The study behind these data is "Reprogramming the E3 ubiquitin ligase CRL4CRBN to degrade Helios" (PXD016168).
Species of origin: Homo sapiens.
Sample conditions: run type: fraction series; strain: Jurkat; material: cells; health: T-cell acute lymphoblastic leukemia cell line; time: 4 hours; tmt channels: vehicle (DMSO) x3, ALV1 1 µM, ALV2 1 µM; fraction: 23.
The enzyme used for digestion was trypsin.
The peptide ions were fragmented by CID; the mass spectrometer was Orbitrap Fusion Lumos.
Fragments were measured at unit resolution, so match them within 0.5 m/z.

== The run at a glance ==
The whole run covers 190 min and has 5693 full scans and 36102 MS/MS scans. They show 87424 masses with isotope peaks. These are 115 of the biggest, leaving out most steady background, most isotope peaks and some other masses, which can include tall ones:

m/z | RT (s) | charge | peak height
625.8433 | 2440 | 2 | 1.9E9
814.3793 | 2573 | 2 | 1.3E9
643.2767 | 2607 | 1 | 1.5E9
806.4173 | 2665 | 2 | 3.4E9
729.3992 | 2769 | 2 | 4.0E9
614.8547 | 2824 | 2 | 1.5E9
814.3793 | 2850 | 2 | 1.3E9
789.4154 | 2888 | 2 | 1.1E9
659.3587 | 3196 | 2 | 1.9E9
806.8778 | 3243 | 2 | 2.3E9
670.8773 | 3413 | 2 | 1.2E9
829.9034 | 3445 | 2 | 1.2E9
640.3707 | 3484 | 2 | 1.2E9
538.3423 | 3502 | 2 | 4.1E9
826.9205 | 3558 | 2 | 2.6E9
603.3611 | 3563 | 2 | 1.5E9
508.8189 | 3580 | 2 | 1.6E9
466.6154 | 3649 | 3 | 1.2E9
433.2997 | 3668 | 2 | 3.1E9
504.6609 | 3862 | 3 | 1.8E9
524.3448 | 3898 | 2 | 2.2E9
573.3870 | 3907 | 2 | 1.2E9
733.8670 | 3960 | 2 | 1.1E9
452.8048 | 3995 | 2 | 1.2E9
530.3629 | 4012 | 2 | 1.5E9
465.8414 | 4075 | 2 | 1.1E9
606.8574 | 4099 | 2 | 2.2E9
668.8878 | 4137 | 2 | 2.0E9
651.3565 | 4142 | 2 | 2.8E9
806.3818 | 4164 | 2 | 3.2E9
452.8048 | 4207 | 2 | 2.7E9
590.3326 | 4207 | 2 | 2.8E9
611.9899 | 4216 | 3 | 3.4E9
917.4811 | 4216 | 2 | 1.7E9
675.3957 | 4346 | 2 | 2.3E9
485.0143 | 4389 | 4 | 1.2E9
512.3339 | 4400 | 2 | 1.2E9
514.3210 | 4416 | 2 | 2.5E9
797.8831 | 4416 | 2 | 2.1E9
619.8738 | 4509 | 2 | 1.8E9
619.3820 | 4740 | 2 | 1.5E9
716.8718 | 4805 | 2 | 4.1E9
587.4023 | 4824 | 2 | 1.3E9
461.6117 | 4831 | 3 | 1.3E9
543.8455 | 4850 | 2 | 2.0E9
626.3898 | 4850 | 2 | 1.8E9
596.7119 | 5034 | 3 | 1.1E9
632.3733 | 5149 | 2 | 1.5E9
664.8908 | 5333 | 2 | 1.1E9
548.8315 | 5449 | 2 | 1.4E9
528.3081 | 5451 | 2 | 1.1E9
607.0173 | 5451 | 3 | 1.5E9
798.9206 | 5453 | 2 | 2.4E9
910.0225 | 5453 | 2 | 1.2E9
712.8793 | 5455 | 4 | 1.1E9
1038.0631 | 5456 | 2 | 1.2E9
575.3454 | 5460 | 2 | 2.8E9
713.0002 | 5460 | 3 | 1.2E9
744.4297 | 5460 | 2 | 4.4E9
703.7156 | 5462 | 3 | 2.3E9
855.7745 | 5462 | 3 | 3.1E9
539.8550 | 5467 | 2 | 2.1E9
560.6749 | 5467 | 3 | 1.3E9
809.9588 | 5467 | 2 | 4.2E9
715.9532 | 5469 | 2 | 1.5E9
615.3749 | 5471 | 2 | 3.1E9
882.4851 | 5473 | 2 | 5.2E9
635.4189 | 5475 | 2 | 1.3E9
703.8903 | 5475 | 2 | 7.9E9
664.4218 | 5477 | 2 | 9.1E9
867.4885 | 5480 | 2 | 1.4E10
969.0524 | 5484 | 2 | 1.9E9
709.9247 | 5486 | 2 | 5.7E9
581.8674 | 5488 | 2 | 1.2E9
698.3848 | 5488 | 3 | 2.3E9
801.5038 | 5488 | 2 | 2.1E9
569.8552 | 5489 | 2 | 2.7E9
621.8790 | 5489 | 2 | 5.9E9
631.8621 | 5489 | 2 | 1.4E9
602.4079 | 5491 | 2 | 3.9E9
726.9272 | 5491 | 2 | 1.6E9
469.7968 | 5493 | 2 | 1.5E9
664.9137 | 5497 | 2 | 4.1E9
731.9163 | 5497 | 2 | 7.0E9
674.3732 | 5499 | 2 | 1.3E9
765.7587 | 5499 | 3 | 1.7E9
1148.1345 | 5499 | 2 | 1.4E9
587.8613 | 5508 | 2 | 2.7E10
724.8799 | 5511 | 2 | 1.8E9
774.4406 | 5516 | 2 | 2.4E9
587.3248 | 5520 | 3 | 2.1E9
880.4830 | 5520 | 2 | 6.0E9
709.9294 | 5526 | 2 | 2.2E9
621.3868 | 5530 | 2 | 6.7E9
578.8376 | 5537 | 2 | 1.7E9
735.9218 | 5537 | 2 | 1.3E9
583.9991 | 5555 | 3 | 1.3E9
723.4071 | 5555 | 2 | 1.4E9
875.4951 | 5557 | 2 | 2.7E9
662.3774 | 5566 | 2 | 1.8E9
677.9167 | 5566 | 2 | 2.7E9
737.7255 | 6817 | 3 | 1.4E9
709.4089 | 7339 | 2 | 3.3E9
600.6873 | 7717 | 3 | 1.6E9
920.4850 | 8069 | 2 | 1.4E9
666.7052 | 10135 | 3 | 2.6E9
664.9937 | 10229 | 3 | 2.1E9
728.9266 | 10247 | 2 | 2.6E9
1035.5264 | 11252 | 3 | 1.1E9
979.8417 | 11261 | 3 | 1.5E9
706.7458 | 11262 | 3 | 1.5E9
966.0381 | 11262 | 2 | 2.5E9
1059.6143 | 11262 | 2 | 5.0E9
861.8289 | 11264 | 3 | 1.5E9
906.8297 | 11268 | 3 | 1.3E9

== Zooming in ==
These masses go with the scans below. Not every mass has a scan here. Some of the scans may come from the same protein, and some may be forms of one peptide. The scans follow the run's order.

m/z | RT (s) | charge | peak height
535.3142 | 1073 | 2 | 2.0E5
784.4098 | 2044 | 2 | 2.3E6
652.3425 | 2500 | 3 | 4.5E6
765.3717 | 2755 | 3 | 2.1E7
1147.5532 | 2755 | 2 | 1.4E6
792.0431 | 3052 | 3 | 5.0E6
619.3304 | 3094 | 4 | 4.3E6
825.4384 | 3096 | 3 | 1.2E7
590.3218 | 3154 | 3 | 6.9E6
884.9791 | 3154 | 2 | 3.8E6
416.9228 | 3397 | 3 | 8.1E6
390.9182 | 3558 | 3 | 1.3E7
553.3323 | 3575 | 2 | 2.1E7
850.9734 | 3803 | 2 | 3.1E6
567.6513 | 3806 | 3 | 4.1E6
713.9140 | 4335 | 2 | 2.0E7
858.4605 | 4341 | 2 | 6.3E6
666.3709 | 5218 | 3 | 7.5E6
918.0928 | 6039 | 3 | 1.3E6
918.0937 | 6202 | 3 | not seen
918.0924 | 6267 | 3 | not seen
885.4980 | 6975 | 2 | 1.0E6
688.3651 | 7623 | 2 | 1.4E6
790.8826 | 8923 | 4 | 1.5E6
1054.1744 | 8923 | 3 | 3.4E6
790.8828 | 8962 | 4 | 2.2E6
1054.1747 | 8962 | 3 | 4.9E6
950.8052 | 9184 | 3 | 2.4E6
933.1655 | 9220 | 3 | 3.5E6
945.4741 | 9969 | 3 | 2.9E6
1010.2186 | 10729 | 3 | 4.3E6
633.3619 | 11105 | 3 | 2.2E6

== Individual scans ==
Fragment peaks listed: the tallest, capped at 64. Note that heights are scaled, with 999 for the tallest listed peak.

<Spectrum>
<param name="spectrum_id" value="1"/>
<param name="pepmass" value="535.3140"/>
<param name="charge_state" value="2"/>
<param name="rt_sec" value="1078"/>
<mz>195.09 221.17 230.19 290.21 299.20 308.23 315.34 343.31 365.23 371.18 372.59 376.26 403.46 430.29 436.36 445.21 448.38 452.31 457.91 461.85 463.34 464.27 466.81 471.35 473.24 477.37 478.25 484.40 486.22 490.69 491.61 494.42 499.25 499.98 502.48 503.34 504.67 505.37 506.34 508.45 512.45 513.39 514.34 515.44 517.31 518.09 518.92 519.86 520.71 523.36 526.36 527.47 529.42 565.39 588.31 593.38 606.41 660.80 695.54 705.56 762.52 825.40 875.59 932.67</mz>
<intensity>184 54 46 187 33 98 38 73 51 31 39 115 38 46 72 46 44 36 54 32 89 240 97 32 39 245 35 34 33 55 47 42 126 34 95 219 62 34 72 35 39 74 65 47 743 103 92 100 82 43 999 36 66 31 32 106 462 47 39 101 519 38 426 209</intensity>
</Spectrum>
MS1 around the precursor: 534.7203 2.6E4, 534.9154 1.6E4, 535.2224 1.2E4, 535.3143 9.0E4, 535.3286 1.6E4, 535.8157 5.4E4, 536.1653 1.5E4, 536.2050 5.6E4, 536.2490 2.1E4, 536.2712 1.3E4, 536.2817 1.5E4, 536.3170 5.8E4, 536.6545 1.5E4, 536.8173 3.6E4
Likeliest peptide: HGLGVETK[TMT6plex] (very strong, 99%)
Matched peaks: 526.36 prec-H2O++; 762.52 y5+; 606.41 y3+; 875.59 y6+; 477.37 y2+; 464.27 b5+; 932.67 y7+; 290.21 b3-H2O+; 195.09 b2+; 376.26 y1+; 593.38 b6+; 705.56 y4+; 308.23 b3+; 466.81 y7++; 365.23 b4+; 478.25 y2+ 13C; 588.31 y3-H2O+; 565.39 a6+

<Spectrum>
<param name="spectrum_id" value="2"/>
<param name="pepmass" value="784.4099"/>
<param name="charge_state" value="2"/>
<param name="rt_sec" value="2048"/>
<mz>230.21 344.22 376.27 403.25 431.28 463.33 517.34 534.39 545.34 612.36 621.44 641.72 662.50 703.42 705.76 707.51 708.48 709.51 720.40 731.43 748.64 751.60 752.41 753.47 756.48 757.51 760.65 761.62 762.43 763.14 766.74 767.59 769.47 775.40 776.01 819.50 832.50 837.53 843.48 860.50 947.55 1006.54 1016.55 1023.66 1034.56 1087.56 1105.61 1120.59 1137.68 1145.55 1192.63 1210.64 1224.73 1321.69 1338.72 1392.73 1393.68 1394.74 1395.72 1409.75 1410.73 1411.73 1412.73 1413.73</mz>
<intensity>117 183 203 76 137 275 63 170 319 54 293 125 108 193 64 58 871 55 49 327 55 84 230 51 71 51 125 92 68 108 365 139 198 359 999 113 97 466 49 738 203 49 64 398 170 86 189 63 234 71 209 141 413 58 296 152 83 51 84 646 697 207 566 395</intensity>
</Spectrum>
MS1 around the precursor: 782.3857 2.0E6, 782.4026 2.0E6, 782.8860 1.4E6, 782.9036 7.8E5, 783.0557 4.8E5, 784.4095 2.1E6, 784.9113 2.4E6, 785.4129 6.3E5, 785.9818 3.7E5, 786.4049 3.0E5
Likeliest peptide: [TMT6plex]-NSNWESSASK[TMT6plex] (very strong, 99%)
Matched peaks: 708.48 y5+; 860.50 b5+; 837.53 y6+; 1224.73 y9+; 1023.66 y7+; 775.40 prec-H2O++; 731.43 b4+; 545.34 b3+; 621.44 y4+; 463.33 y2+; 1137.68 y8+; 1192.63 b9+; 947.55 b6+; 376.27 y1+; 703.42 a4+; 1105.61 b8+; 344.22 b1+; 534.39 y3+; 1034.56 b7+; 431.28 b2+; 819.50 y6-H2O+; 832.50 a5+; 1087.56 b8-H2O+; 403.25 a2+; 1016.55 b7-H2O+; 1120.59 y8-NH3+; 709.51 y5+ 13C; 843.48 b5-NH3+

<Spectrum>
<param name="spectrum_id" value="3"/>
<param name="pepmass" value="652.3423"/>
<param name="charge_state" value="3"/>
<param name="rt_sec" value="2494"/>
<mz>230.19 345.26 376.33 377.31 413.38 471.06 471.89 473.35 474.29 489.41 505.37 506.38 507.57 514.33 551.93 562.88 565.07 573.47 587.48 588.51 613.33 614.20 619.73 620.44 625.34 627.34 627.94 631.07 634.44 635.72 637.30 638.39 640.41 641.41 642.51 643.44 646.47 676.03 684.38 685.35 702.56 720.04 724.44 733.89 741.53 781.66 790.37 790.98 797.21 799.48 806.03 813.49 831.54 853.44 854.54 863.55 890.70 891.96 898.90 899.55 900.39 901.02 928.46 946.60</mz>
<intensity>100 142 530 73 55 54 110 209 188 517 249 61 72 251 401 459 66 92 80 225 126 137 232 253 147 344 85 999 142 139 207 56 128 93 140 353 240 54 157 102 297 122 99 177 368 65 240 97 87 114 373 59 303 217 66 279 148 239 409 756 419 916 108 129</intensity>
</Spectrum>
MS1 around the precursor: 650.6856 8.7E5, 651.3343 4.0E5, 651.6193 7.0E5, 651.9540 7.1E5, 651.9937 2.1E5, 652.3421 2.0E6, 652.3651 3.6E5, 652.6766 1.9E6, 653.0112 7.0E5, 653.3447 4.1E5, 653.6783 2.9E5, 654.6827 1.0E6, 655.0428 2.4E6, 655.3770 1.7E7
Likeliest peptide: [TMT6plex]-DEYSERDENVLK[TMT6plex] (very strong, 99%)
Matched peaks: 376.33 y1+; 489.41 y2+; 562.88 b7++; 551.93 y7++; 806.03 y11++; 741.53 y10++; 627.34 b8++; 831.54 y5+; 702.56 y4+; 505.37 b6++; 790.37 b11++; 646.47 prec-H2O+++; 588.51 y3+; 853.44 b5+; 637.30 b3+; 733.89 b10++; 684.38 b9++; 345.26 b1+; 946.60 y6+; 724.44 b4+; 377.31 y1+ 13C; 854.54 b5+ 13C; 781.66 b11-H2O++; 813.49 y5-H2O+; 638.39 b3+ 13C

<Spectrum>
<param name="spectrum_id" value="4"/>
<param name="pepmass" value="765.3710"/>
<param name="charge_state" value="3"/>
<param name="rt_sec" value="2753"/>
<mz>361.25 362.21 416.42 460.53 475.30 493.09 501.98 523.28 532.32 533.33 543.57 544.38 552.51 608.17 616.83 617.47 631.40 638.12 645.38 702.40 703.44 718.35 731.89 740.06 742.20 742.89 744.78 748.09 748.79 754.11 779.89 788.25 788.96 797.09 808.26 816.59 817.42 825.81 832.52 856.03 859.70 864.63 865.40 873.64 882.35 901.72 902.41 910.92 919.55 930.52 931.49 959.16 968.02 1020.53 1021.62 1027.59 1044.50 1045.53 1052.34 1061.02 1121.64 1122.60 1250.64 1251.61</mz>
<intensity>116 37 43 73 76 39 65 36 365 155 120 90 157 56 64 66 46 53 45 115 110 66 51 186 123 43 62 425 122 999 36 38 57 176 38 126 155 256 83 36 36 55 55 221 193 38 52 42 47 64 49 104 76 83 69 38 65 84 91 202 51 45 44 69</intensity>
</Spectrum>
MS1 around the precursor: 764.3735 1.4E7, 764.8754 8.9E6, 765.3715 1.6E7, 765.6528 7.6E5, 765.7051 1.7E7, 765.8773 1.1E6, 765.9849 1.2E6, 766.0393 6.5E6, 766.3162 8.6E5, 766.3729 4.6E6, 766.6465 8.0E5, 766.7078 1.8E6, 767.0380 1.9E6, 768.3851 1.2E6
Likeliest peptide: [TMT6plex]-SVQSSNSTTENNNGLGNWR (very strong, 99%)
Matched peaks: 532.32 y4+; 825.81 b14++; 882.35 b15++; 740.06 b12++; 797.09 b13++; 552.51 b9-H2O++; 533.33 y4+ 13C; 816.59 y7+ or b14-H2O++; 361.25 y2+; 702.40 y6+; 832.52 b6+; 1020.53 b8+; 475.30 y3+; 718.35 b5+; 1044.50 y9+; 616.83 b10-H2O++; 930.52 y8+; 788.96 y14++; 731.89 y13++; 1121.64 b9+; 931.49 y8+ 13C; 919.55 b7+; 631.40 b4+; 1122.60 b9+ 13C; 645.38 y5+; 1250.64 b10+; 416.42 b2+; 362.21 y2+ 13C

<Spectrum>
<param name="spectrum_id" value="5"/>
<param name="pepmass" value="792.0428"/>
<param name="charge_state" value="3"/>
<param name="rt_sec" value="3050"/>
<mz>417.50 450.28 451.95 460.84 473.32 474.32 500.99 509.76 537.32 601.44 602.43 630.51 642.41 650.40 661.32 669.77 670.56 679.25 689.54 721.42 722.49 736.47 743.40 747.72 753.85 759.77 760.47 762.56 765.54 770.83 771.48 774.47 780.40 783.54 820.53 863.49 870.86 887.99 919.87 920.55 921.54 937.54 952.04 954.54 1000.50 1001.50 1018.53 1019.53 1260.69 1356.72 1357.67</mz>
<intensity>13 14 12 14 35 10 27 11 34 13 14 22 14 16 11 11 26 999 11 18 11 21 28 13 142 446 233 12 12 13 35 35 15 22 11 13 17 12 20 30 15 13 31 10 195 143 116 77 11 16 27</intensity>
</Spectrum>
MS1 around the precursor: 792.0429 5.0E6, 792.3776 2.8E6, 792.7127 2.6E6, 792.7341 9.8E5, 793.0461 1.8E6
Likeliest peptide: [TMT6plex]-DQPPS[Phospho]PSPPPQSEALSSTSR (strong, 90%)
Matched peaks: 679.25 y13++; 759.77 prec-H3PO4+++; 1000.50 b7-H2O+; 753.85 b12-H2O++; 1018.53 b7+; 1019.53 b7+ 13C; 473.32 b2+; 537.32 y5+; 920.55 b7-H3PO4+; 630.51 y12++; 736.47 b5-H3PO4+; 1356.72 y13+; 921.54 b7-H3PO4+ 13C; 474.32 b2+ 13C

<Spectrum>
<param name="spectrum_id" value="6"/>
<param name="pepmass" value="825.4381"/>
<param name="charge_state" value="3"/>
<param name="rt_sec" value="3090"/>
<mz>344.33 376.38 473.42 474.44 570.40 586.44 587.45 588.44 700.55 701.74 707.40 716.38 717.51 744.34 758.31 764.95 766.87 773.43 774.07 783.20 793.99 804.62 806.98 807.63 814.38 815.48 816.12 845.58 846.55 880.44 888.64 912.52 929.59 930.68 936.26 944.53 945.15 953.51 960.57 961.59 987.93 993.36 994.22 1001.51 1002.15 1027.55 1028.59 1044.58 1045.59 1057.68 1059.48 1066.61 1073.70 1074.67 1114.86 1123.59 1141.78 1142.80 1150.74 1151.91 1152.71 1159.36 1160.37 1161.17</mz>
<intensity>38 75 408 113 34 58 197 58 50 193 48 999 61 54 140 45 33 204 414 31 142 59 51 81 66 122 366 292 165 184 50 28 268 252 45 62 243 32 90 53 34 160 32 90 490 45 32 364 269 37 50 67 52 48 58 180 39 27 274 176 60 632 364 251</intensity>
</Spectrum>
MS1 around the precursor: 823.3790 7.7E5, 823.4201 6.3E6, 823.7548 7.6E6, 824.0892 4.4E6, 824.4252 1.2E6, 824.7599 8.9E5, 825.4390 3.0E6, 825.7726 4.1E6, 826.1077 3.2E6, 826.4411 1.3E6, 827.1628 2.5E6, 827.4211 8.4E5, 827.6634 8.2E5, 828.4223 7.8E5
Likeliest peptide: [TMT6plex]-NENLNDDK[TMT6plex]LDEENPK[TMT6plex] (very strong, 99%)
Matched peaks: 716.38 y4+ or y8++; 473.42 y2+; 1044.58 b7+; 845.58 y5+; 1045.59 b7+ 13C; 929.59 b6+; 773.43 y9++; 587.45 y3+ or b3+; 701.74 b8++; 880.44 b11++; 846.55 y5+ 13C; 758.31 b9++; 815.48 b10++; 474.44 y2+ 13C; 960.57 y6+; 1001.51 b13++ or y13++; 376.38 y1+; 814.38 b5+; 961.59 y6+ 13C; 1073.70 y7+; 700.55 b4+; 1027.55 b7-NH3+; 344.33 b1+; 1028.59 b7-NH3+ 13C; 912.52 b6-NH3+

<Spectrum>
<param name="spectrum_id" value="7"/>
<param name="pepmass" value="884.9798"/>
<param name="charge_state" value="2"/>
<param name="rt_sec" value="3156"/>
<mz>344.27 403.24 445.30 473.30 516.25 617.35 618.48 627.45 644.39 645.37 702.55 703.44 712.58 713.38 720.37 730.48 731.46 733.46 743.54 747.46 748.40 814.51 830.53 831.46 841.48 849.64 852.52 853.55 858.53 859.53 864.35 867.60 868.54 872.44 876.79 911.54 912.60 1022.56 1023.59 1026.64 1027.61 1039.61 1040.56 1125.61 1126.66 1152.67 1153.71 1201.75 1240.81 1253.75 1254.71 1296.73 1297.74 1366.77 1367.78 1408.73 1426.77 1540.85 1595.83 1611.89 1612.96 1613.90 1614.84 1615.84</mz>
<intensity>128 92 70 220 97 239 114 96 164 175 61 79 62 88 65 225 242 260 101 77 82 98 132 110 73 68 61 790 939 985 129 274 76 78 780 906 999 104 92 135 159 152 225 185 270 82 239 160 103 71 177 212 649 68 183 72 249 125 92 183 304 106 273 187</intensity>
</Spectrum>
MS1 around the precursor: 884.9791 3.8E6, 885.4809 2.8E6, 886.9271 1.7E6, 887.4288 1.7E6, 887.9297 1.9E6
Likeliest peptide: [TMT6plex]-NEGSLQPAVQIGNGR (very strong, 99%)
Matched peaks: 858.53 b6+; 911.54 y9+; 617.35 b4+; 730.48 b5+; 473.30 b2+; 1296.73 y13+; 1125.61 b9+; 644.39 y6+; 1039.61 y10+; 1026.64 b8+; 830.53 a6+; 344.27 b1+; 618.48 b4+ 13C; 1022.56 y10-NH3+; 743.54 y7+; 814.51 y8+; 516.25 y5+; 627.45 y6-NH3+; 403.24 y4+; 713.38 b5-NH3+; 1152.67 y11+; 841.48 b6-NH3+; 1408.73 y14-NH3+; 1253.75 b10+; 445.30 a2+; 1366.77 b11+; 702.55 a5+

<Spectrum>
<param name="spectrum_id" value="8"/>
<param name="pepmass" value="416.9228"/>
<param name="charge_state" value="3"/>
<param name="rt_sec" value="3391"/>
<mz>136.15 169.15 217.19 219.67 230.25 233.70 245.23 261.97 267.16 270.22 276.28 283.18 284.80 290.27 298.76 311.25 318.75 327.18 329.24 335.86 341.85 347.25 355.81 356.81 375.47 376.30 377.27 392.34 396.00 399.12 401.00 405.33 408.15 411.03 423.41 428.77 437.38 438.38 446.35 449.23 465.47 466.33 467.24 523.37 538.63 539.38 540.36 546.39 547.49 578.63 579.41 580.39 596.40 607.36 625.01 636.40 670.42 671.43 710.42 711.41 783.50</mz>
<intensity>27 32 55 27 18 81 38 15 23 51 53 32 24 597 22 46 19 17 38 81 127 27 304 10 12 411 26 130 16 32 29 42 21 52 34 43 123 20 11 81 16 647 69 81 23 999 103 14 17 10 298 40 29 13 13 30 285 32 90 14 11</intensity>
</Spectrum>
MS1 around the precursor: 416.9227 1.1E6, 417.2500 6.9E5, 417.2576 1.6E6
Likeliest peptide: not identified

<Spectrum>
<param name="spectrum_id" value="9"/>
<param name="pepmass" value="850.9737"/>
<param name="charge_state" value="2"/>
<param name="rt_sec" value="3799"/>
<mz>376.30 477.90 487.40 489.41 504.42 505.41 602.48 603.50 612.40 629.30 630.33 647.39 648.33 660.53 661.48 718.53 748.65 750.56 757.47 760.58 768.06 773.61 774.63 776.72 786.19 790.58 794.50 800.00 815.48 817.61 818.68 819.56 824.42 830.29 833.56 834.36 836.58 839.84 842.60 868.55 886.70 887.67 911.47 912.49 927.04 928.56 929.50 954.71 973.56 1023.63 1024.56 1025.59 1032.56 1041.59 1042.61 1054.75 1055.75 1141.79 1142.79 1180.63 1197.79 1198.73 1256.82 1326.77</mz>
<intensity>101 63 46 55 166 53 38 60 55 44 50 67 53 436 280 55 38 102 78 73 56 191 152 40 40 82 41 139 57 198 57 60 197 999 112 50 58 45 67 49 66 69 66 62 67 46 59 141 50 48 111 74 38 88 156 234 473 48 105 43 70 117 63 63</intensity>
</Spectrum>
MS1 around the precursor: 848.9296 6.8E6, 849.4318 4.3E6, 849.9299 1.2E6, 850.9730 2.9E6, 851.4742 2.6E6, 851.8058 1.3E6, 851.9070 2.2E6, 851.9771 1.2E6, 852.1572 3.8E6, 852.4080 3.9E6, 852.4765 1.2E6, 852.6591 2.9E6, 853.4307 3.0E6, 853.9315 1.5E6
Likeliest peptide: TSQENSPALLGVQK[TMT6plex] (very strong, 99%)
Matched peaks: 660.53 y4+; 1054.75 y8+; 773.61 y5+; 504.42 y2+; 1024.56 b10-NH3+; 376.30 y1+; 1041.59 b10+; 1025.59 b10-NH3+ 13C; 1197.79 b12+; 647.39 b6+; 886.70 y6+; 911.47 b9-NH3+; 603.50 y3+; 815.48 b8+; 505.41 y2+ 13C; 630.33 b6-NH3+; 1023.63 b10-H2O+; 1141.79 y9+; 487.40 y2-NH3+; 928.56 b9+; 629.30 b6-H2O+; 1180.63 b12-NH3+

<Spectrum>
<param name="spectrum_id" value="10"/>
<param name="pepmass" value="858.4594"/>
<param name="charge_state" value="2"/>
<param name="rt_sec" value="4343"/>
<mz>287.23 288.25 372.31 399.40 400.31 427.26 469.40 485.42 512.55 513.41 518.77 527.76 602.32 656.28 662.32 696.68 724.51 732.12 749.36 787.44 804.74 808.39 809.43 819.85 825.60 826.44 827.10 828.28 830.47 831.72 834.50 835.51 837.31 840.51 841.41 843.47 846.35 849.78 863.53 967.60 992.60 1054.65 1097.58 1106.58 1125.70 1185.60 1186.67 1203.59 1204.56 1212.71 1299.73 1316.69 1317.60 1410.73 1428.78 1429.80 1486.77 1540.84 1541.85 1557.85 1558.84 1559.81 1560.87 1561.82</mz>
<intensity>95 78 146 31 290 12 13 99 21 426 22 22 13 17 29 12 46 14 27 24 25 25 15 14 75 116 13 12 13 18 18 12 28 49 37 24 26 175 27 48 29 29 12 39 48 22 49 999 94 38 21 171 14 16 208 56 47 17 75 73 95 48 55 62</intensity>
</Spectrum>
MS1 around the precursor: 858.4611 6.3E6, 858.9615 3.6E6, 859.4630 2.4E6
Likeliest peptide: [TMT6plex]-GLLPNENSASSELR (very strong, 99%)
Matched peaks: 1203.59 y11+; 513.41 b3+; 400.31 b2+; 1428.78 b12+; 849.78 prec-H2O++; 1316.69 y12+; 372.31 a2+; 485.42 a3+; 287.23 b1+; 1204.56 y11+ 13C; 288.25 y2+; 825.60 a6+; 1541.85 b13+; 1186.67 y11-NH3+; 967.60 b7+; 1125.70 b9+; 724.51 b5+; 1106.58 y10+; 1212.71 b10+; 399.40 y3-H2O+; 662.32 y6+; 1054.65 b8+; 992.60 y9+; 863.53 y8+; 749.36 y7+; 846.35 y8-NH3+; 1185.60 y11-H2O+; 1299.73 b11+; 1410.73 b12-H2O+; 1317.60 y12+ 13C

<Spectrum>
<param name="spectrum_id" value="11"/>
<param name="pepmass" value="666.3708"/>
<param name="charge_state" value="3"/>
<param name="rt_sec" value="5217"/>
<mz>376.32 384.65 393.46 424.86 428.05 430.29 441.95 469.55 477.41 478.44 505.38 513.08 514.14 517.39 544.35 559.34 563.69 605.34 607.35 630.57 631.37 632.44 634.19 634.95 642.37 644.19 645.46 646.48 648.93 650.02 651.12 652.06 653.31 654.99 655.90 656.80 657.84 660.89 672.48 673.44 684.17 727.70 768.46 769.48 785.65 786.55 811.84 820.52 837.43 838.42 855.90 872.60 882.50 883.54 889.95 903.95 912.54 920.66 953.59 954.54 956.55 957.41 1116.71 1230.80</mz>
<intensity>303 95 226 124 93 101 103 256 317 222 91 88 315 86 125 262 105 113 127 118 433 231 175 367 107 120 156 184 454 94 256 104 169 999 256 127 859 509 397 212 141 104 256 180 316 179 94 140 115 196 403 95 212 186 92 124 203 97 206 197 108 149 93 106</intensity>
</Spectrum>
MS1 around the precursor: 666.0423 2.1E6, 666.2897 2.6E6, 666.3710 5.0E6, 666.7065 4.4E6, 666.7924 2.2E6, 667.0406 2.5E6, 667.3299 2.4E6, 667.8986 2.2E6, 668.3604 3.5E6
Likeliest peptide: [TMT6plex]-SLELISTAANHSNAAIR (very strong, 99%)
Matched peaks: 631.37 y6+; 855.90 b15++; 672.48 b4+; 477.41 y9++; 785.65 b5+; 514.14 b8-H2O++; 376.32 y11+++; 559.34 b3+; 768.46 y7+; 632.44 y6+ 13C; 673.44 b4+ 13C; 882.50 y8+; 953.59 y9+; 786.55 b5+ 13C; 684.17 b11++; 544.35 y5+; 727.70 b12++; 441.95 y8++; 430.29 y4+ or b2+; 872.60 b6+; 513.08 y10++

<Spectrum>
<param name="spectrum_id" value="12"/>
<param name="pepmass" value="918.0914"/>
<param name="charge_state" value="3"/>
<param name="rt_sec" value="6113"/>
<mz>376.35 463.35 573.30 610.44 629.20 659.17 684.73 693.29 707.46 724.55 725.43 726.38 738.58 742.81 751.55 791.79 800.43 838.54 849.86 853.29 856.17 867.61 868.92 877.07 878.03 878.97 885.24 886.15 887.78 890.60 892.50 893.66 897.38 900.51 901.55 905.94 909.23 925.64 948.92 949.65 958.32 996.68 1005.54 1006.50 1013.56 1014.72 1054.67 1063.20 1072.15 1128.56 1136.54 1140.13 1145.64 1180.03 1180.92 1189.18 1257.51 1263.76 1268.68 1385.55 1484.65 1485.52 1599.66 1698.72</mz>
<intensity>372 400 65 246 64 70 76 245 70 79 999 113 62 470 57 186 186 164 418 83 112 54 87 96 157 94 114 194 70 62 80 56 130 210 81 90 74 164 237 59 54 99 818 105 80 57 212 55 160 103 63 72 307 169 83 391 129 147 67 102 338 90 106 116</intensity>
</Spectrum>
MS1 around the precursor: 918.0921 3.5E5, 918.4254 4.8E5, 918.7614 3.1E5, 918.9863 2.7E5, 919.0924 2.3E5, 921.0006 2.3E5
Likeliest peptide: [TMT6plex]-GQES[Phospho]SSDQEQVDVESIDFSK[TMT6plex] (weak, 50%); or [TMT6plex]-GQESS[Phospho]SDQEQVDVESIDFSK[TMT6plex] (very weak, 25%); or [TMT6plex]-GQESSS[Phospho]DQEQVDVESIDFSK[TMT6plex] (very weak, 20%)
The site of the modification is ambiguous.
Matched peaks, assuming the first: 725.43 y4+; 1005.54 b16-H2O++; 742.81 b11++; 849.86 b13++; 463.35 y2+; 1189.18 b19++; 376.35 y1+; 1484.65 b11+; 1145.64 b18++; 610.44 y3+; 693.29 b4-H2O+ or b10++; 948.92 b15-H2O++; 1054.67 y7+; 800.43 b12++; 1180.03 b19-H2O++; 925.64 y6+; 838.54 y5+; 1072.15 b17++; 1257.51 b9+; 1698.72 b13+; 726.38 y4+ 13C; 1599.66 b12+; 1128.56 b8+; 1385.55 b10+; 877.07 y13++; 1485.52 b11+ 13C; 909.23 b15-H3PO4++; 1140.13 b19-H3PO4++; 707.46 y4-H2O+; 1268.68 y9+; 751.55 b12-H3PO4++; 1063.20 b17-H2O++

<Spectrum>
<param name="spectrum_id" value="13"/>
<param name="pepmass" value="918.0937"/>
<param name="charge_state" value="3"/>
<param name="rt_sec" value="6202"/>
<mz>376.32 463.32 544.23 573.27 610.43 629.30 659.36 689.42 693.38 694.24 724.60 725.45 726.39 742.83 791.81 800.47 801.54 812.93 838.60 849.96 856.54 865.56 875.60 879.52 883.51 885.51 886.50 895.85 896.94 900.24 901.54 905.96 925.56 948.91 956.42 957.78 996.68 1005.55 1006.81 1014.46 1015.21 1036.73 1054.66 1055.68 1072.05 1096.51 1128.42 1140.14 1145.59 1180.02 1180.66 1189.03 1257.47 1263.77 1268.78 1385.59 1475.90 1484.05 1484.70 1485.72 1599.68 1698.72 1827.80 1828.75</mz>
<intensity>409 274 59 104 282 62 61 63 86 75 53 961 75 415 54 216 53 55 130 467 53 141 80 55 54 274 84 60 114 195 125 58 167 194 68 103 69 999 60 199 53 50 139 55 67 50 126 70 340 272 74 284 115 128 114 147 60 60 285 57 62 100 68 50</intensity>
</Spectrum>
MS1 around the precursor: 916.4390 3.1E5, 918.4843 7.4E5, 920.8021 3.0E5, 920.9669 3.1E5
Likeliest peptide: [TMT6plex]-GQES[Phospho]SSDQEQVDVESIDFSK[TMT6plex] (weak, 45%); or [TMT6plex]-GQESS[Phospho]SDQEQVDVESIDFSK[TMT6plex] (very weak, 30%); or [TMT6plex]-GQESSS[Phospho]DQEQVDVESIDFSK[TMT6plex] (very weak, 25%)
The site of the modification is ambiguous.
Matched peaks, assuming the first: 1005.55 b16-H2O++; 725.45 y4+; 849.96 b13++; 742.83 b11++; 376.32 y1+; 1145.59 b18++; 1484.70 b11+; 1189.03 b19++; 610.43 y3+; 463.32 y2+; 1180.02 b19-H2O++; 800.47 b12++; 1014.46 b16++; 948.91 b15-H2O++; 925.56 y6+; 1385.59 b10+; 865.56 b14-H3PO4++; 1054.66 y7+; 838.60 y5+; 1128.42 b8+; 1257.47 b9+; 1268.78 y9+; 957.78 b15++; 1698.72 b13+; 693.38 b10++ or b4-H2O+; 726.39 y4+ 13C; 1140.14 b19-H3PO4++; 1827.80 b14+; 1072.05 b17++; 1599.68 b12+; 629.30 b9++; 544.23 b3+; 1485.72 b11+ 13C; 1055.68 y7+ 13C; 812.93 y12++; 1036.73 y7-H2O+; 1828.75 b14+ 13C

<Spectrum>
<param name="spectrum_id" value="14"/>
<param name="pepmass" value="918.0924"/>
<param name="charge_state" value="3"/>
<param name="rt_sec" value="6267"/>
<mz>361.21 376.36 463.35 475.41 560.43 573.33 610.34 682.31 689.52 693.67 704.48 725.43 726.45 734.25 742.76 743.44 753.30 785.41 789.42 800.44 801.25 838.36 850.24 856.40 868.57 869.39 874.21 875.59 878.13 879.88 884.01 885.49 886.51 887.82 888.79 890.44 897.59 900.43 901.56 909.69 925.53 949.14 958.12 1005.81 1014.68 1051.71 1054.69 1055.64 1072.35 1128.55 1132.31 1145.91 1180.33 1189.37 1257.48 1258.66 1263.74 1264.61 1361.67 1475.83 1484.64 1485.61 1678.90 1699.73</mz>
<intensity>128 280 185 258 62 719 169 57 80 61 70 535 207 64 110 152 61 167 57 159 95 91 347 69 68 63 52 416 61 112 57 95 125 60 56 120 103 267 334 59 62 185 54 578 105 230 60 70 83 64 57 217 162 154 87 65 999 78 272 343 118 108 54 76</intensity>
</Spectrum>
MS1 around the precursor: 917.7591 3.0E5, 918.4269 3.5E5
Likeliest peptide: [TMT6plex]-GQES[Phospho]SSDQEQVDVESIDFSK[TMT6plex] (very weak, 35%); or [TMT6plex]-GQESS[Phospho]SDQEQVDVESIDFSK[TMT6plex] (very weak, 30%); or [TMT6plex]-GQESSS[Phospho]DQEQVDVESIDFSK[TMT6plex] (very weak, 20%)
The site of the modification is ambiguous.
Matched peaks, assuming the first: 1005.81 b16-H2O++; 725.43 y4+; 850.24 b13++; 376.36 y1+; 1145.91 b18++; 726.45 y4+ 13C; 949.14 b15-H2O++; 463.35 y2+; 610.34 y3+; 1180.33 b19-H2O++; 800.44 b12++; 1189.37 b19++; 1484.64 b11+; 742.76 b11++; 1485.61 b11+ 13C; 1014.68 b16++; 838.36 y5+; 1257.48 b9+; 1072.35 b17++; 1258.66 b9+ 13C; 1128.55 b8+; 925.53 y6+; 1054.69 y7+; 958.12 b15++

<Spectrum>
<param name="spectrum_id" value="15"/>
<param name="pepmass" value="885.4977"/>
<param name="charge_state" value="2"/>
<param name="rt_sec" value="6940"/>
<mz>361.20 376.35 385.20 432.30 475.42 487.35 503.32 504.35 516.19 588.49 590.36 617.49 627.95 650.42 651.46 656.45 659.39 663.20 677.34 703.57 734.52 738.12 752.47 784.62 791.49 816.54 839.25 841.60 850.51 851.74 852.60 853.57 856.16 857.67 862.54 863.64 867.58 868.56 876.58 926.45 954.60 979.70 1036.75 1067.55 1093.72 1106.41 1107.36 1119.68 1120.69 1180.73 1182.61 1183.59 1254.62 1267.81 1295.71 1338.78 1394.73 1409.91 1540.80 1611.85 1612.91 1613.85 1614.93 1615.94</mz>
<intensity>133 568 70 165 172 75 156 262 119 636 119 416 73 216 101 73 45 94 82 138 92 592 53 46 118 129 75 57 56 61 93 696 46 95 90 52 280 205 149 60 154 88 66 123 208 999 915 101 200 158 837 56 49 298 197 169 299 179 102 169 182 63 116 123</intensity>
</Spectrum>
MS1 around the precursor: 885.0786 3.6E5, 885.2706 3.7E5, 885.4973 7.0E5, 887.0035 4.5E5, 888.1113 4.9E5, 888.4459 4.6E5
Likeliest peptide: [TMT6plex]-MAASSGGYLDIVK[TMT6plex] (very strong, 99%)
Matched peaks: 1182.61 b10+; 588.49 y3+; 376.35 y1+; 1394.73 b12+; 1267.81 y10+; 1093.72 y8+; 1295.71 b11+; 1409.91 y12+; 475.42 y2+; 1338.78 y11+; 432.30 b2+; 1180.73 y9+; 503.32 b3+; 954.60 b8+; 876.58 prec-H2O++; 703.57 y4+; 361.20 b1+; 816.54 y5+; 1067.55 b9+; 590.36 b4+; 791.49 b7+; 734.52 b6+; 979.70 y6+; 677.34 b5+; 1036.75 y7+; 926.45 a8+; 1183.59 b10+ 13C; 659.39 b5-H2O+

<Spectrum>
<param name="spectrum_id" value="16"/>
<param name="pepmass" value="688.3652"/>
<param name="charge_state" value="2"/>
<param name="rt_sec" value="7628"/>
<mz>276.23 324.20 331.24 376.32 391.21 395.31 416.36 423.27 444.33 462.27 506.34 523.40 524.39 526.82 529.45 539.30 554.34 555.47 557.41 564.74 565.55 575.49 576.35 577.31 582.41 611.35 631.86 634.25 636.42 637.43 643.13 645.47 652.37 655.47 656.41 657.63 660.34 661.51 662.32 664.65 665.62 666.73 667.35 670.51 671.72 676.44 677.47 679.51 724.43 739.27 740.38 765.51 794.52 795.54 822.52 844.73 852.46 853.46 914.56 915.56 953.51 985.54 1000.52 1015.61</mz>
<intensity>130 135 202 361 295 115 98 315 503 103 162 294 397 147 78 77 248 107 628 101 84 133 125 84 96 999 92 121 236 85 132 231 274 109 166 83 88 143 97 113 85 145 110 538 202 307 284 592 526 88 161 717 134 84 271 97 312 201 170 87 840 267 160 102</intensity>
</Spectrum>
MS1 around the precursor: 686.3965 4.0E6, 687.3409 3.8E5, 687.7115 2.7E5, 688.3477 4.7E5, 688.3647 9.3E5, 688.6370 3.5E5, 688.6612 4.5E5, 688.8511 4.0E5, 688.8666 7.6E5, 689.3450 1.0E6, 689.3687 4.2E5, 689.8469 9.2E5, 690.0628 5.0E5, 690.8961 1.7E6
Likeliest peptide: no peptide assigned

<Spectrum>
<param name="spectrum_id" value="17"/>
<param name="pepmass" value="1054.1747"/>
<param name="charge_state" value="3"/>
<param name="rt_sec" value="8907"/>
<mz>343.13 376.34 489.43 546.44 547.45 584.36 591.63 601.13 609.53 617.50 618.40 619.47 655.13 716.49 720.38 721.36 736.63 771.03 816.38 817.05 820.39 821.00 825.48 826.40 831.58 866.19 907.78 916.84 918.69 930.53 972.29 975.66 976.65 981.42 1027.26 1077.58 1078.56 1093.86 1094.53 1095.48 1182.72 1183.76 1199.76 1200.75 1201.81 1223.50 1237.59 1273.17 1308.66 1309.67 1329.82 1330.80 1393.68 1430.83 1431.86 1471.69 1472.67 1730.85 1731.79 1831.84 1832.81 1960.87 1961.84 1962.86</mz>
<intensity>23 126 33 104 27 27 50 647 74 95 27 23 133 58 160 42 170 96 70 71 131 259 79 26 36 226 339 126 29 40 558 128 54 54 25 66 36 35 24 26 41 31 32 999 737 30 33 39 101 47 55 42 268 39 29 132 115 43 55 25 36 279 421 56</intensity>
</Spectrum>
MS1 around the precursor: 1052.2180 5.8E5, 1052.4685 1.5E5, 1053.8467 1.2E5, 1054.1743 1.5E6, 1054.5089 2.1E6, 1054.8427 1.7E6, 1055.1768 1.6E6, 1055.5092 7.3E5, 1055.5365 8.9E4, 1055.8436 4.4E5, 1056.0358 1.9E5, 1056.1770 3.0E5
Likeliest peptide: [TMT6plex]-MTEEPLM[Oxidation]C[Carbamidomethyl]AYC[Carbamidomethyl]VTEPGAGSDVAGIK[TMT6plex] (very strong, 98%)
Matched peaks: 1200.75 y11+; 1201.81 y11+ 13C; 601.13 y11++; 972.29 b14-H2O++; 907.78 b13-H2O++; 1960.87 b14+; 866.19 b12++; 736.63 b10++; 720.38 b4+; 655.13 b9++; 1471.69 b10+; 975.66 y8+; 376.34 y1+; 916.84 b13++; 1472.67 b10+ 13C; 546.44 y3+; 1308.66 b9+; 617.50 y4+; 1077.58 b7+; 716.49 y5+; 1731.79 b12+ 13C; 1329.82 y12+; 976.65 y8+ 13C; 1309.67 b9+ 13C; 1730.85 b12+; 1330.80 y12+ 13C; 721.36 b4+ 13C; 1182.72 y11-H2O+; 930.53 b6+; 1430.83 y13+; 831.58 y6+; 1078.56 b7+ 13C; 1237.59 b8+; 489.43 y2+; 918.69 y7+; 1431.86 y13+ 13C; 618.40 y4+ 13C; 547.45 y3+ 13C; 1831.84 b13+

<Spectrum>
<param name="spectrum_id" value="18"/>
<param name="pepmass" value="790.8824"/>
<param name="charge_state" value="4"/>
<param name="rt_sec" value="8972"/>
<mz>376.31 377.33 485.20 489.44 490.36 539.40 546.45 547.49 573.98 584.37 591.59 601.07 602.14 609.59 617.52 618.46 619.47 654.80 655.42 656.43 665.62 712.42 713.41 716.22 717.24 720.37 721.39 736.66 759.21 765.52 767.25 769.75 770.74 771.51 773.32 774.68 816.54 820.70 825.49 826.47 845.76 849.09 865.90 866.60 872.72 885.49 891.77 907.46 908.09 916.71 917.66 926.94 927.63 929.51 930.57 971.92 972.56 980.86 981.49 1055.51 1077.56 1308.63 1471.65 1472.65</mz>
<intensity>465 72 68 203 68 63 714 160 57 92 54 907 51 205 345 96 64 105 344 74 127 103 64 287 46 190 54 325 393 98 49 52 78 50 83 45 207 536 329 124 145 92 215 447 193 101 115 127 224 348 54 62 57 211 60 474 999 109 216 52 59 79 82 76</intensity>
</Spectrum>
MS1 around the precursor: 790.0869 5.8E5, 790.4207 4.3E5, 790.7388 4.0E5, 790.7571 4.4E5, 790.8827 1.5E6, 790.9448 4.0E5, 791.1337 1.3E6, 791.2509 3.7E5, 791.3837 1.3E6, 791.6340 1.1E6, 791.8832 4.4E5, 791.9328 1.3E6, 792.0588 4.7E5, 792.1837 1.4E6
The same neutral mass as scan 17, at another charge. Recurring here: that scan's b10+, b12++, b13++, y1+, y2+, y3+, y4+ and y11++.
Likeliest peptide: [TMT6plex]-MTEEPLM[Oxidation]C[Carbamidomethyl]AYC[Carbamidomethyl]VTEPGAGSDVAGIK[TMT6plex] (strong, 95%)
Matched peaks: 601.07 y11++; 546.45 y3+; 971.92 b14-H2O++; 376.31 y1+; 916.71 b13++; 617.52 y4+; 716.22 y13++; 865.90 b12++; 816.54 b11++; 489.44 y2+; 720.37 b4+; 547.49 y3+ 13C; 845.76 y15++; 907.46 b13-H2O++; 665.62 y12++; 980.86 b14++; 654.80 b9++; 765.52 y14++; 618.46 y4+ 13C; 1471.65 b10+; 1308.63 b9+; 1472.65 b10+ 13C; 377.33 y1+ 13C; 490.36 y2+ 13C; 926.94 y16++; 930.57 b6+; 1077.56 b7+; 721.39 b4+ 13C

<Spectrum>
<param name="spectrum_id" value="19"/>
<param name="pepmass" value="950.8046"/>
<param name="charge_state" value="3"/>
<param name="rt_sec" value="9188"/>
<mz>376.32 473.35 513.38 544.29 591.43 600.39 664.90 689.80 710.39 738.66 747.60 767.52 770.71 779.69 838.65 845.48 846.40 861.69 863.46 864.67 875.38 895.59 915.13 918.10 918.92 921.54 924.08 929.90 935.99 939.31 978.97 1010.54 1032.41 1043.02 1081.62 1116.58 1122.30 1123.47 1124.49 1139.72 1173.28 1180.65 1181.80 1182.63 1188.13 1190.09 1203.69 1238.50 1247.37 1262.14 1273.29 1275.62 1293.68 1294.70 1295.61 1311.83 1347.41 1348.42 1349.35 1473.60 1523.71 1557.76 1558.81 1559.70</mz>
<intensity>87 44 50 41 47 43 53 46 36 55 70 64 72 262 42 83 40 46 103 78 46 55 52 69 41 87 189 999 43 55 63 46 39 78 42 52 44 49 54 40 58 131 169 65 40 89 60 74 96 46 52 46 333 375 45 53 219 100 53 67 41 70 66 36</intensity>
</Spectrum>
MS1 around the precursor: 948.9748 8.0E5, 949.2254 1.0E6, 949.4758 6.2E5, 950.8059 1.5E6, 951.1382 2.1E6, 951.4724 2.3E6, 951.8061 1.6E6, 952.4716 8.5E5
Likeliest peptide: [TMT6plex]-QWTSMMEGLPSVATQEANM[Oxidation]HK[TMT6plex] (very strong, 99%)
Matched peaks: 929.90 b15-H2O++; 1293.68 b9+; 779.69 y12++; 1180.65 b8+; 863.46 b5+; 1247.37 y20++; 376.32 y1+; 845.48 y5+; 1557.76 y12+; 1203.69 y8+; 513.38 y2+; 1123.47 b7+; 1275.62 b9-H2O+; 544.29 b2+

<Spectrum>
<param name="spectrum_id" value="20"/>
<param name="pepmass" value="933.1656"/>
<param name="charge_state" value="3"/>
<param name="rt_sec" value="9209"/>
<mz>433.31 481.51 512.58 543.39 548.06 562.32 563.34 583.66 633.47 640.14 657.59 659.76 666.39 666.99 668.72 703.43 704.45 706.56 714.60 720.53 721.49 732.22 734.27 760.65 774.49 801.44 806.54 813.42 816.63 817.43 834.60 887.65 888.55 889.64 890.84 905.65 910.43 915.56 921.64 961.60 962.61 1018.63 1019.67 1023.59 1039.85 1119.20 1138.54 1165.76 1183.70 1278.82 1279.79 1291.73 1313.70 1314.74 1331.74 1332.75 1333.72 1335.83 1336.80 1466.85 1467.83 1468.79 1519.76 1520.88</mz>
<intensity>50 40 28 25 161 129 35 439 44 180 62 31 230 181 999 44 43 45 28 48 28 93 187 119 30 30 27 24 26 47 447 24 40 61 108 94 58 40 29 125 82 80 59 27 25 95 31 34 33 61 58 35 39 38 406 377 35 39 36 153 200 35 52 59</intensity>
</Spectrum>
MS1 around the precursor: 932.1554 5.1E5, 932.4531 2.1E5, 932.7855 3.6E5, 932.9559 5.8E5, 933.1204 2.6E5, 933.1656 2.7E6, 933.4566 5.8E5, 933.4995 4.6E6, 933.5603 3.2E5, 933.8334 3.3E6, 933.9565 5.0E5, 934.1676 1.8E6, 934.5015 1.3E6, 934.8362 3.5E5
Likeliest peptide: [TMT6plex]-GSSTPPGPIAALGMPDTGPGSSSLGK[TMT6plex] (very strong, 99%)
Matched peaks: 668.72 b13++; 583.66 b11++; 1331.74 y12+; 1332.75 y12+ 13C; 666.39 y12++; 734.27 b14++; 640.14 b12++; 548.06 b10++; 1466.85 b14+; 562.32 b4+; 961.60 y8+; 760.65 y14++; 890.84 b17++; 732.22 y13++; 962.61 y8+ 13C; 1018.63 y9+; 1278.82 b12+; 1520.88 y14+ 13C; 1019.67 y9+ 13C; 1279.79 b12+ 13C; 910.43 b8+; 1519.76 y14+; 720.53 y5+; 633.47 y4+; 703.43 y5-NH3+; 481.51 y8++; 1313.70 y12-H2O+; 1335.83 b13+; 1336.80 b13+ 13C; 563.34 b4+ 13C; 1165.76 b11+; 721.49 y5+ 13C; 1023.59 b9+; 813.42 b7+

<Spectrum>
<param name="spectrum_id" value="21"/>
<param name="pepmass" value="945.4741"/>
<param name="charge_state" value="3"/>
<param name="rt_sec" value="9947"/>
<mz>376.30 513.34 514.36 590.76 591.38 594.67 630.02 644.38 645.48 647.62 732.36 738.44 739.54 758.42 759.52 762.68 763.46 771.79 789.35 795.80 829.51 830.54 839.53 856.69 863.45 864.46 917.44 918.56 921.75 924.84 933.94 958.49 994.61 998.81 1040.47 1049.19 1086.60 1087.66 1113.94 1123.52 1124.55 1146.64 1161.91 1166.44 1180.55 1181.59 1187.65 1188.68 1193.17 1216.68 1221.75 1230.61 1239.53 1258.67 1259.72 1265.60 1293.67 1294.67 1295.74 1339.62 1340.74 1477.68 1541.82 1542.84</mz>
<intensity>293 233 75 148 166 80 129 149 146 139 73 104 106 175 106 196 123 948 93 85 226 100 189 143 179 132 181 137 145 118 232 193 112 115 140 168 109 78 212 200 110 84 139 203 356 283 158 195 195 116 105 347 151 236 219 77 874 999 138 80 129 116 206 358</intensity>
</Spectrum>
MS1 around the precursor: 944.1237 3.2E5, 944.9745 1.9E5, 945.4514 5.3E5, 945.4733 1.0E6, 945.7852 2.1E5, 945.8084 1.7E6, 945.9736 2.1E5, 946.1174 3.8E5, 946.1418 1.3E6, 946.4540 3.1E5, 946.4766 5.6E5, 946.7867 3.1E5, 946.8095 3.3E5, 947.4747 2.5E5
Relative to scan 19, this peptide measures about 15.99 Da lighter. Recurring here: that scan's b5+, b7+, b8+, b9+, y1+ and y2+. Shifted by that mass, divided by the ion's charge: scan 19's y5+ to 829.51, y8+ to 1187.65, y12+ to 1541.82, y12++ to 771.79.
Likeliest peptide: [TMT6plex]-QWTSMMEGLPSVATQEANMHK[TMT6plex] (very strong, 99%)
Matched peaks: 771.79 y12++; 1293.67 b9+; 1180.55 b8+; 376.30 y1+; 1181.59 b8+ 13C; 1258.67 y9+; 513.34 y2+; 829.51 y5+; 1259.72 y9+ 13C; 1541.82 y12+; 1123.52 b7+; 958.49 y6+; 863.45 b5+; 758.42 y4+; 1187.65 y8+; 644.38 y3+; 856.69 y14++; 1161.91 b19++; 1340.74 y10-NH3+; 630.02 y9++; 1477.68 b11+; 994.61 b16-H2O++ or b6+; 1124.55 b7+ 13C; 1086.60 y7+; 739.54 b11++; 759.52 y4+ 13C; 830.54 y5+ 13C; 1339.62 y10-H2O+; 1087.66 y7+ 13C; 1265.60 a9+; 514.36 y2+ 13C; 732.36 b4+

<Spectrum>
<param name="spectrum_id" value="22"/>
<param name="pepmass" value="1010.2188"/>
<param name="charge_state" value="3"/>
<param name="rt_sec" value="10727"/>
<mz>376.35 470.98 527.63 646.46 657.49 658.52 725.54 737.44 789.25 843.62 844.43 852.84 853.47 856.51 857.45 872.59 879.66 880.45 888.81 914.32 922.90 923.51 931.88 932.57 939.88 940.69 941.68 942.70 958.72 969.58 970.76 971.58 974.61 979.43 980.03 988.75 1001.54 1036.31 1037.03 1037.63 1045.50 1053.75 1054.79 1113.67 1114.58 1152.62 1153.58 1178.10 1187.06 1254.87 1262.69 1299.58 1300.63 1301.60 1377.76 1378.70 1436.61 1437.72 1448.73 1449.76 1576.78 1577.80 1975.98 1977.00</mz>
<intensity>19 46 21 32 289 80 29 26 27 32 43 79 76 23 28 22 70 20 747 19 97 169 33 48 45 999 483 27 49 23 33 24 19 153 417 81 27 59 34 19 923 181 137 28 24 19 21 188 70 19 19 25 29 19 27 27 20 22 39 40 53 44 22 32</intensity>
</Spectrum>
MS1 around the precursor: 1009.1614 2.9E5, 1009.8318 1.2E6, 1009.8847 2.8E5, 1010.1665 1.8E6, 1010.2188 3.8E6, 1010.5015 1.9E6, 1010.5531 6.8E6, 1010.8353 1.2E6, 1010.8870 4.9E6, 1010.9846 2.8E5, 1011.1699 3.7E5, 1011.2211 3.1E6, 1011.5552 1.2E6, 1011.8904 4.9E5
Likeliest peptide: [TMT6plex]-VIQNSTEC[Carbamidomethyl]TDAQQASLLPSVPALK[TMT6plex] (strong, 90%)
Matched peaks: 940.69 y7+; 1045.50 b17++; 888.81 b14++; 941.68 y7+ 13C; 657.49 y4+; 1053.75 y8+; 979.43 b16-H2O++; 1054.79 y8+ 13C; 922.90 b15-H2O++; 988.75 b16++; 658.52 y4+ 13C; 879.66 b14-H2O++; 1576.78 b12+; 470.98 y7++; 1577.80 b12+ 13C; 1449.76 b11+ 13C; 1448.73 b11+; 931.88 b15++; 1977.00 b16+ 13C; 843.62 y6+; 1377.76 b10+; 789.25 b12++; 1001.54 b7+; 1378.70 b10+ 13C; 872.59 b6+; 1975.98 b16+; 527.63 y8++; 1262.69 b9+; 376.35 y1+

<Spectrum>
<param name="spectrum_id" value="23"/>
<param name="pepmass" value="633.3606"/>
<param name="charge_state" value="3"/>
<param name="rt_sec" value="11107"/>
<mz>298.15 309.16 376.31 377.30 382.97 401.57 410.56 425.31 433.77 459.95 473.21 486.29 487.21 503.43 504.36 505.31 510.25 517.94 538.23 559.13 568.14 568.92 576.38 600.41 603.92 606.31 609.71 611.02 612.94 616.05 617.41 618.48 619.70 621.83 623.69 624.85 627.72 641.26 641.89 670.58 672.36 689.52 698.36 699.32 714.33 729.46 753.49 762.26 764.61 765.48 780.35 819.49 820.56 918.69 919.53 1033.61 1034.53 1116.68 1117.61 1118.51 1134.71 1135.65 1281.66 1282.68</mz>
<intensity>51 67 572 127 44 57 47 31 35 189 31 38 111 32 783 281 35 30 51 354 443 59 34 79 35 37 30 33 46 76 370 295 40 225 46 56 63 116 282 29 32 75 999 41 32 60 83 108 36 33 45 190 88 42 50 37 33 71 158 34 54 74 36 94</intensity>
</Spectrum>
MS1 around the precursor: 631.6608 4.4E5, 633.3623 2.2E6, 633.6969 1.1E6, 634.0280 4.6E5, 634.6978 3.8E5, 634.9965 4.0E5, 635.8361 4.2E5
Likeliest peptide: [TMT6plex]-LLDTM[Oxidation]VDTFLQK[TMT6plex] (very strong, 99%)
Matched peaks: 698.36 b10++; 504.36 y2+; 376.31 y1+; 568.14 b8++; 617.41 y3+; 559.13 b8-H2O++; 505.31 y2+ 13C; 819.49 b5+; 459.95 b6++; 377.30 y1+ 13C; 641.26 b9++; 487.21 y2-NH3+; 762.26 b11++; 820.56 b5+ 13C; 600.41 y3-NH3+; 1134.71 b8+; 918.69 b6+; 1033.61 b7+; 1281.66 b9+; 764.61 y4+; 672.36 b4+

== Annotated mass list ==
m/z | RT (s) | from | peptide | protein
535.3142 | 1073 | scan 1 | HGLGVETK[TMT6plex] | JPH1
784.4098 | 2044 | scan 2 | [TMT6plex]-NSNWESSASK[TMT6plex] | TNRC6B
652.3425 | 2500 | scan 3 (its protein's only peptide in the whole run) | [TMT6plex]-DEYSERDENVLK[TMT6plex] | IKZF3 (rests on one peptide)
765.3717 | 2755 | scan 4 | [TMT6plex]-SVQSSNSTTENNNGLGNWR | TNRC6B
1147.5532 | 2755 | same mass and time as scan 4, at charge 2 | [TMT6plex]-SVQSSNSTTENNNGLGNWR | TNRC6B
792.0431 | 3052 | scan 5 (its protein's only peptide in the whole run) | [TMT6plex]-DQPPS[Phospho]PSPPPQSEALSSTSR | MON1B (rests on one peptide)
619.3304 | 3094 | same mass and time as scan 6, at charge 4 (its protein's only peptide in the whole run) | [TMT6plex]-NENLNDDK[TMT6plex]LDEENPK[TMT6plex] | ARID4A (rests on one peptide)
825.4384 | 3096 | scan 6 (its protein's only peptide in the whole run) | [TMT6plex]-NENLNDDK[TMT6plex]LDEENPK[TMT6plex] | ARID4A (rests on one peptide)
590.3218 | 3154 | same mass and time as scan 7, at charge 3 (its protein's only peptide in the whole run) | [TMT6plex]-NEGSLQPAVQIGNGR | MGAT4A (rests on one peptide)
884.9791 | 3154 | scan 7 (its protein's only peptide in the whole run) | [TMT6plex]-NEGSLQPAVQIGNGR | MGAT4A (rests on one peptide)
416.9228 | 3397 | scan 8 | unknown | -
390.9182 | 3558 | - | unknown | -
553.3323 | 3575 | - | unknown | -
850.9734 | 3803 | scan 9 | TSQENSPALLGVQK[TMT6plex] | ANKHD1
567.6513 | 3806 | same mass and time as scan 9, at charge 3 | TSQENSPALLGVQK[TMT6plex] | ANKHD1
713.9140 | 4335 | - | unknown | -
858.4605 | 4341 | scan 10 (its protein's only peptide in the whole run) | [TMT6plex]-GLLPNENSASSELR | PHF19 (rests on one peptide)
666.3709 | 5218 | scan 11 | [TMT6plex]-SLELISTAANHSNAAIR | FGD3
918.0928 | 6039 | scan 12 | [TMT6plex]-GQES[Phospho]SSDQEQVDVESIDFSK[TMT6plex] (site uncertain) | CHAMP1
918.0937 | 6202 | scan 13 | [TMT6plex]-GQES[Phospho]SSDQEQVDVESIDFSK[TMT6plex] (site uncertain) | CHAMP1
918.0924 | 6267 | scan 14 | [TMT6plex]-GQES[Phospho]SSDQEQVDVESIDFSK[TMT6plex] (site uncertain) | CHAMP1
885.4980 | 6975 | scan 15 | [TMT6plex]-MAASSGGYLDIVK[TMT6plex] | ANKHD1
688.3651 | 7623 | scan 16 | unknown | -
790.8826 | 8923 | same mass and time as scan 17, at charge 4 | [TMT6plex]-MTEEPLM[Oxidation]C[Carbamidomethyl]AYC[Carbamidomethyl]VTEPGAGSDVAGIK[TMT6plex] | ACADM
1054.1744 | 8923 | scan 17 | [TMT6plex]-MTEEPLM[Oxidation]C[Carbamidomethyl]AYC[Carbamidomethyl]VTEPGAGSDVAGIK[TMT6plex] | ACADM
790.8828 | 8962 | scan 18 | [TMT6plex]-MTEEPLM[Oxidation]C[Carbamidomethyl]AYC[Carbamidomethyl]VTEPGAGSDVAGIK[TMT6plex] | ACADM
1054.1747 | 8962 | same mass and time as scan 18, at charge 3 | [TMT6plex]-MTEEPLM[Oxidation]C[Carbamidomethyl]AYC[Carbamidomethyl]VTEPGAGSDVAGIK[TMT6plex] | ACADM
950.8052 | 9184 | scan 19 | [TMT6plex]-QWTSMMEGLPSVATQEANM[Oxidation]HK[TMT6plex] | TNRC6B
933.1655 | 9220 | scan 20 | [TMT6plex]-GSSTPPGPIAALGMPDTGPGSSSLGK[TMT6plex] | FGD3
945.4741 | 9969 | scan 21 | [TMT6plex]-QWTSMMEGLPSVATQEANMHK[TMT6plex] | TNRC6B
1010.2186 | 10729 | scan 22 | [TMT6plex]-VIQNSTEC[Carbamidomethyl]TDAQQASLLPSVPALK[TMT6plex] | a variant or close relative of ANKHD1
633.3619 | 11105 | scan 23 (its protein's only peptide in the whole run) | [TMT6plex]-LLDTM[Oxidation]VDTFLQK[TMT6plex] | PMF1 (rests on one peptide)

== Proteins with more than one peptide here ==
- Scans 2, 4, 19 and 21: 3 peptides of Trinucleotide repeat-containing gene 6B protein (TNRC6B, Q9UPQ9). These scans cover residues 267-285, 758-767 and 1398-1418 of its 1833 residues.
- Scans 9, 15 and 22: 3 peptides of Ankyrin repeat and KH domain-containing protein 1 (ANKHD1, Q8IWZ3) or of its close relatives.
- Scans 11 and 20: 2 peptides of FYVE, RhoGEF and PH domain-containing protein 3 (FGD3, Q5JSP0). These scans cover residues 6-31 and 327-343 of its 725 residues.